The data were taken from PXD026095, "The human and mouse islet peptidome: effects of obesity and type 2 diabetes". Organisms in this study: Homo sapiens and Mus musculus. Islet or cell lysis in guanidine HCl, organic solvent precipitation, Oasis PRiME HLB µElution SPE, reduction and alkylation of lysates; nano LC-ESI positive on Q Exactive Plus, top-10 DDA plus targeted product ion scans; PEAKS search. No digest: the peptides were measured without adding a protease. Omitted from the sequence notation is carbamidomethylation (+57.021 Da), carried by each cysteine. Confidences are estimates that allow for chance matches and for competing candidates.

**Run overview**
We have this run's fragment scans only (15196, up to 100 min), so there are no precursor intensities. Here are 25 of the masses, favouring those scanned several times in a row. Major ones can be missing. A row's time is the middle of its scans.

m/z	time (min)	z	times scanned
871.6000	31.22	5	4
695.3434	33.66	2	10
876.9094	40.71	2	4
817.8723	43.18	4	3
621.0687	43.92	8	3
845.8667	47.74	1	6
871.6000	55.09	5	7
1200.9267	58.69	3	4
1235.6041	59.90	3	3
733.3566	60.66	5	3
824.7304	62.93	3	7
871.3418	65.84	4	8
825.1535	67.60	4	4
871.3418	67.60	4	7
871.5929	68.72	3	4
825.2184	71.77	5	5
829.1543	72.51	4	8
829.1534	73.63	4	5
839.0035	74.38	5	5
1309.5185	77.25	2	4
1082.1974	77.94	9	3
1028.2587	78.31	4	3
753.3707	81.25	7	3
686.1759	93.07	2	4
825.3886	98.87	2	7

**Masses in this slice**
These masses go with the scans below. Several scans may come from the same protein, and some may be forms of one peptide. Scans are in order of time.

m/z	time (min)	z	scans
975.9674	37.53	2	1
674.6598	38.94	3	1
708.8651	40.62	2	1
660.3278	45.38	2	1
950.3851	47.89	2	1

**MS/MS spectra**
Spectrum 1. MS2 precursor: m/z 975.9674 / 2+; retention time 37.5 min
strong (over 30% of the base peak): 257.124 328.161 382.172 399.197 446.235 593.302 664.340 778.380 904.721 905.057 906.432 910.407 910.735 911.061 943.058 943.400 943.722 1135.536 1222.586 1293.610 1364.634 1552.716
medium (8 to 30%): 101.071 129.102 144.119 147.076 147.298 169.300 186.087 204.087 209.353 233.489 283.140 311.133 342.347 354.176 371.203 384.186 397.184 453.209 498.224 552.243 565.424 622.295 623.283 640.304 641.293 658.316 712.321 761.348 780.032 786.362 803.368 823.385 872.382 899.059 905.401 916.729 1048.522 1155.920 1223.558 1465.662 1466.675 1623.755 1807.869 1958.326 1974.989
Peak assignments: 101.071 imm. Q, 147.076 y1+, 186.087 int AN, 257.124 b3+, 311.133 b4-NH3+, 328.161 b4+, 371.203 a5+, 382.172 b5-NH3+, 399.197 b5+, 446.235 y4+, 593.302 y5+, 640.304 b8-H2O+, 641.293 b8-NH3+, 658.316 b8+, 664.340 y6+, 712.321 b9-NH3+, 761.348 y7-NH3+, 778.380 y7+, 906.432 y8+, 1048.522 y10+, 1135.536 y11+, 1222.586 y12+, 1293.610 y13+, 1364.634 y14+, 1552.716 y16+, 1623.755 y17+
Potential peptides: {"AANAASTAASSAAQNAFKGNQ": 0.99}
Source protein: Secretory carrier-associated membrane protein 1 (SCAMP1, O15126, Homo sapiens)

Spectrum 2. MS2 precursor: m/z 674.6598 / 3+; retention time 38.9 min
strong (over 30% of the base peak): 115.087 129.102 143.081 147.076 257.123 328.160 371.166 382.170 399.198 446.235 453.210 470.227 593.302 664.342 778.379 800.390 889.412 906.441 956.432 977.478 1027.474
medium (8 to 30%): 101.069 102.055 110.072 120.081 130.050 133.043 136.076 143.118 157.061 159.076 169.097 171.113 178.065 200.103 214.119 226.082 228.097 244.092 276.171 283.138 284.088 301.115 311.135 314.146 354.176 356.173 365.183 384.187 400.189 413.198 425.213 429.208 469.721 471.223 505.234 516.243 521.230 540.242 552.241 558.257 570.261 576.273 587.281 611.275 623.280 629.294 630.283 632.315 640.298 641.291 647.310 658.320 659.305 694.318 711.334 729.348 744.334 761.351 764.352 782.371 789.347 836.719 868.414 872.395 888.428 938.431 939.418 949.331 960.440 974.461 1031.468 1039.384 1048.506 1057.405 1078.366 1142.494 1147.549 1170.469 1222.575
Against scan 1, the neutral mass is about 71.04 Da heavier. The peaks in common include that scan's y1+, y4+, y5+, y6+, y7+, y8+, y10+ and y12+. Moved by the same mass: scan 1's b3+ to 328.160 (b4+ here), b4+ to 399.198 (b5+ here), b5+ to 470.227 (b6+ here), b8+ to 729.348 (b9+ here).
Peak assignments: 101.069 imm. Q, 115.087 a2+, 120.081 imm. F, 130.050 y1-NH3+, 143.081 b2+, 147.076 y1+, 159.076 int AS, 200.103 int AQ, 214.119 b3+, 244.092 y2-NH3+, 257.123 int AAN, 276.171 int FK, 301.115 y3-NH3+, 311.135 b4-NH3+, 314.146 int AQN, 328.160 b4+, 382.170 b5-NH3+, 399.198 b5+, 429.208 y4-NH3+, 446.235 y4+, 453.210 b6-NH3+, 470.227 b6+, 516.243 y10-NH3++, 540.242 b7-NH3+, 576.273 y5-NH3+, 593.302 y5+, 640.298 b8-H2O+, 641.291 b8-NH3+, 647.310 y13++, 658.320 b8+, 664.342 y6+, 711.334 b9-H2O+, 729.348 b9+, 761.351 y7-NH3+, 778.379 y7+, 782.371 b10-H2O+, 800.390 b10+, 889.412 y8-NH3+, 906.441 y8+, 956.432 b12-H2O+, 960.440 y9-NH3+, 974.461 b12+, 977.478 y9+, 1027.474 b13-H2O+, 1048.506 y10+, 1222.575 y12+
Potential peptides: {"AAANAASTAASSAAQNAFKGNQ": 0.99}
Source protein: Secretory carrier-associated membrane protein 1 (SCAMP1, O15126, Homo sapiens)

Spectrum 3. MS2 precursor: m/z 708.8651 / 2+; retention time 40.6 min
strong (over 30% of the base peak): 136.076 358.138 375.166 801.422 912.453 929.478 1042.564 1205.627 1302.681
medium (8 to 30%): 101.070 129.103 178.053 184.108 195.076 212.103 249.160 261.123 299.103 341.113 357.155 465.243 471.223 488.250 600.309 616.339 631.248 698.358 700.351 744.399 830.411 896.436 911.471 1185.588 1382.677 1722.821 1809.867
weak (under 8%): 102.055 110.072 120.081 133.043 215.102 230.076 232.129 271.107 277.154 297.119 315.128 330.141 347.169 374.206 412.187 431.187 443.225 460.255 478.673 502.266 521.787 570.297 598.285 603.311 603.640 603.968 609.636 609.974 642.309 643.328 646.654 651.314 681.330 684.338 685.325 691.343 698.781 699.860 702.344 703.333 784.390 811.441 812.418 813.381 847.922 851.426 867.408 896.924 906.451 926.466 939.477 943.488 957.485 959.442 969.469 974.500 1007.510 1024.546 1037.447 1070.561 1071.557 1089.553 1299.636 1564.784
Peak assignments: 101.070 imm. Q, 136.076 imm. Y, 184.108 a2+, 195.076 b2-NH3+, 212.103 b2+, 215.102 y2-NH3+, 230.076 int DN, 232.129 y2+, 249.160 int YL-CO, 261.123 int PY, 277.154 int YL, 347.169 a3+, 357.155 b3-H2O+, 358.138 b3-NH3+, 374.206 int PYL, 375.166 b3+, 460.255 a4+, 465.243 y8++, 471.223 b4-NH3+, 488.250 b4+, 502.266 int PYLQ, 521.787 y9++, 603.311 y10++, 616.339 y5+, 643.328 y11-NH3++, 699.860 p-H2O++, 700.351 p-NH3++, 744.399 y6+, 784.390 y7-NH3+, 801.422 y7+, 911.471 y8-H2O+, 912.453 y8-NH3+, 929.478 y8+, 939.477 b8-H2O+, 957.485 b8+, 1024.546 y9-H2O+, 1042.564 y9+, 1205.627 y10+, 1299.636 b11+, 1302.681 y11+
Potential peptides: {"NPYLQGQRLDNV": 0.99}
Source protein: Neuroendocrine protein 7B2 (SCG5, P05408, Homo sapiens)

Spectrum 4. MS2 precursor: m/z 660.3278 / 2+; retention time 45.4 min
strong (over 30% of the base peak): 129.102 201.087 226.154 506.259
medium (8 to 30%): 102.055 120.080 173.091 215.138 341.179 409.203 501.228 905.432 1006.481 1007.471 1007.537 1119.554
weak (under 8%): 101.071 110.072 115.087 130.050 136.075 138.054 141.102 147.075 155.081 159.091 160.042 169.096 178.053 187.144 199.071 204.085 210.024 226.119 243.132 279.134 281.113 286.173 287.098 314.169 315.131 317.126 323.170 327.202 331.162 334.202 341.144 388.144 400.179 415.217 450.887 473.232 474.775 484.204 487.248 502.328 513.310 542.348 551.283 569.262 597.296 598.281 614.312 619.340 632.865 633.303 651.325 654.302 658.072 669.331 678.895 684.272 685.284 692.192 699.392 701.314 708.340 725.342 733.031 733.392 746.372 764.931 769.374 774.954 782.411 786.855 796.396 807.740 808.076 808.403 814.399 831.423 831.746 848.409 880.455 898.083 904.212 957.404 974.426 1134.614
Peak assignments: 102.055 imm. E, 120.080 imm. F, 173.091 a2+, 187.144 int LT-CO, 201.087 b2+, 215.138 int LT, 226.154 int PK, 243.132 int EL, 281.113 y2+, 286.173 a3+, 287.098 int GDN, 314.169 b3+, 341.179 int PKD, 388.144 int TGDN, 400.179 int GDNI, 409.203 y3+, 415.217 b4+, 506.259 y4+, 551.283 y10-H2O++, 569.262 b6-H2O+, 619.340 y5+, 651.325 p-H2O++, 684.272 b7-NH3+, 701.314 b7+, 733.392 y6+, 814.399 b8+, 848.409 y7+, 905.432 y8+, 1006.481 y9+, 1119.554 y10+
Potential peptides: {"AELTGDNIPKDF": 0.99}
Source protein: Neuroendocrine protein 7B2 (SCG5, P05408, Homo sapiens)

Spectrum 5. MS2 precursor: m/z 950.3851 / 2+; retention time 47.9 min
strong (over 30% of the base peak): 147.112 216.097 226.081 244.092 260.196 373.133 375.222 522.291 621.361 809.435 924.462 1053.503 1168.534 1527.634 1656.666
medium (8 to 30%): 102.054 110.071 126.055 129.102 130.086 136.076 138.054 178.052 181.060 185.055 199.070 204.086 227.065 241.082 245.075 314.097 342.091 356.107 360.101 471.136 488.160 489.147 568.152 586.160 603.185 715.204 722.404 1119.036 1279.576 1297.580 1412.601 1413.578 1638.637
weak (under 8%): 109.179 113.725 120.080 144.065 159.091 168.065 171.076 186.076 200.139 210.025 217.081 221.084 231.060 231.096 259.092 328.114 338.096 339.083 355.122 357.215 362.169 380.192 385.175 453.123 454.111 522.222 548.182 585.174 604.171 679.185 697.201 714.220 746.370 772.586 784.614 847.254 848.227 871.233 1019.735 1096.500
Peak assignments: 102.054 imm. E, 120.080 imm. F, 129.102 y1-H2O+, 130.086 y1-NH3+, 147.112 y1+, 216.097 a2+, 217.081 int ED-CO, 226.081 b2-H2O+, 227.065 b2-NH3+, 231.060 int DD, 231.096 int EE-CO, 241.082 int EE-H2O, 244.092 b2+, 245.075 int ED, 259.092 int EE, 260.196 y2+, 342.091 int EDD-H2O, 355.122 b3-H2O+, 356.107 b3-NH3+, 357.215 y3-H2O+, 360.101 int EDD, 362.169 int VFD, 373.133 b3+, 375.222 y3+, 471.136 b4-NH3+, 488.160 b4+, 489.147 int EEDD, 522.291 y4+, 585.174 b5-H2O+, 586.160 b5-NH3+, 603.185 b5+, 621.361 y5+, 714.220 b6-H2O+, 715.204 b6-NH3+, 722.404 y6+, 809.435 y7+, 847.254 b7+, 924.462 y8+, 1053.503 y9+, 1168.534 y10+, 1297.580 y11+, 1412.601 y12+, 1527.634 y13+, 1656.666 y14+
Potential peptides: {"NEEDDEDEDSTVFDIK": 0.99}
Source protein: Membrane protein FAM174B (FAM174B, Q3ZCQ3, Homo sapiens)

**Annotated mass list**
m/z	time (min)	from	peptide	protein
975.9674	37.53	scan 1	AANAASTAASSAAQNAFKGNQ	SCAMP1
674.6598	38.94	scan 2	AAANAASTAASSAAQNAFKGNQ	SCAMP1
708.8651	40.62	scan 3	NPYLQGQRLDNV	SCG5
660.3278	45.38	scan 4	AELTGDNIPKDF	SCG5
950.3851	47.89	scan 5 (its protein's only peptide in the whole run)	NEEDDEDEDSTVFDIK	FAM174B (rests on one peptide)

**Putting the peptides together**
- Scans 1 and 2: 2 peptides of Secretory carrier-associated membrane protein 1 (SCAMP1, O15126, Homo sapiens). These scans cover residues 316-337 of its 338 residues.
- Scans 3 and 4: 2 peptides of Neuroendocrine protein 7B2 (SCG5, P05408, Homo sapiens). These scans cover residues 96-107 and 184-195 of its 212 residues.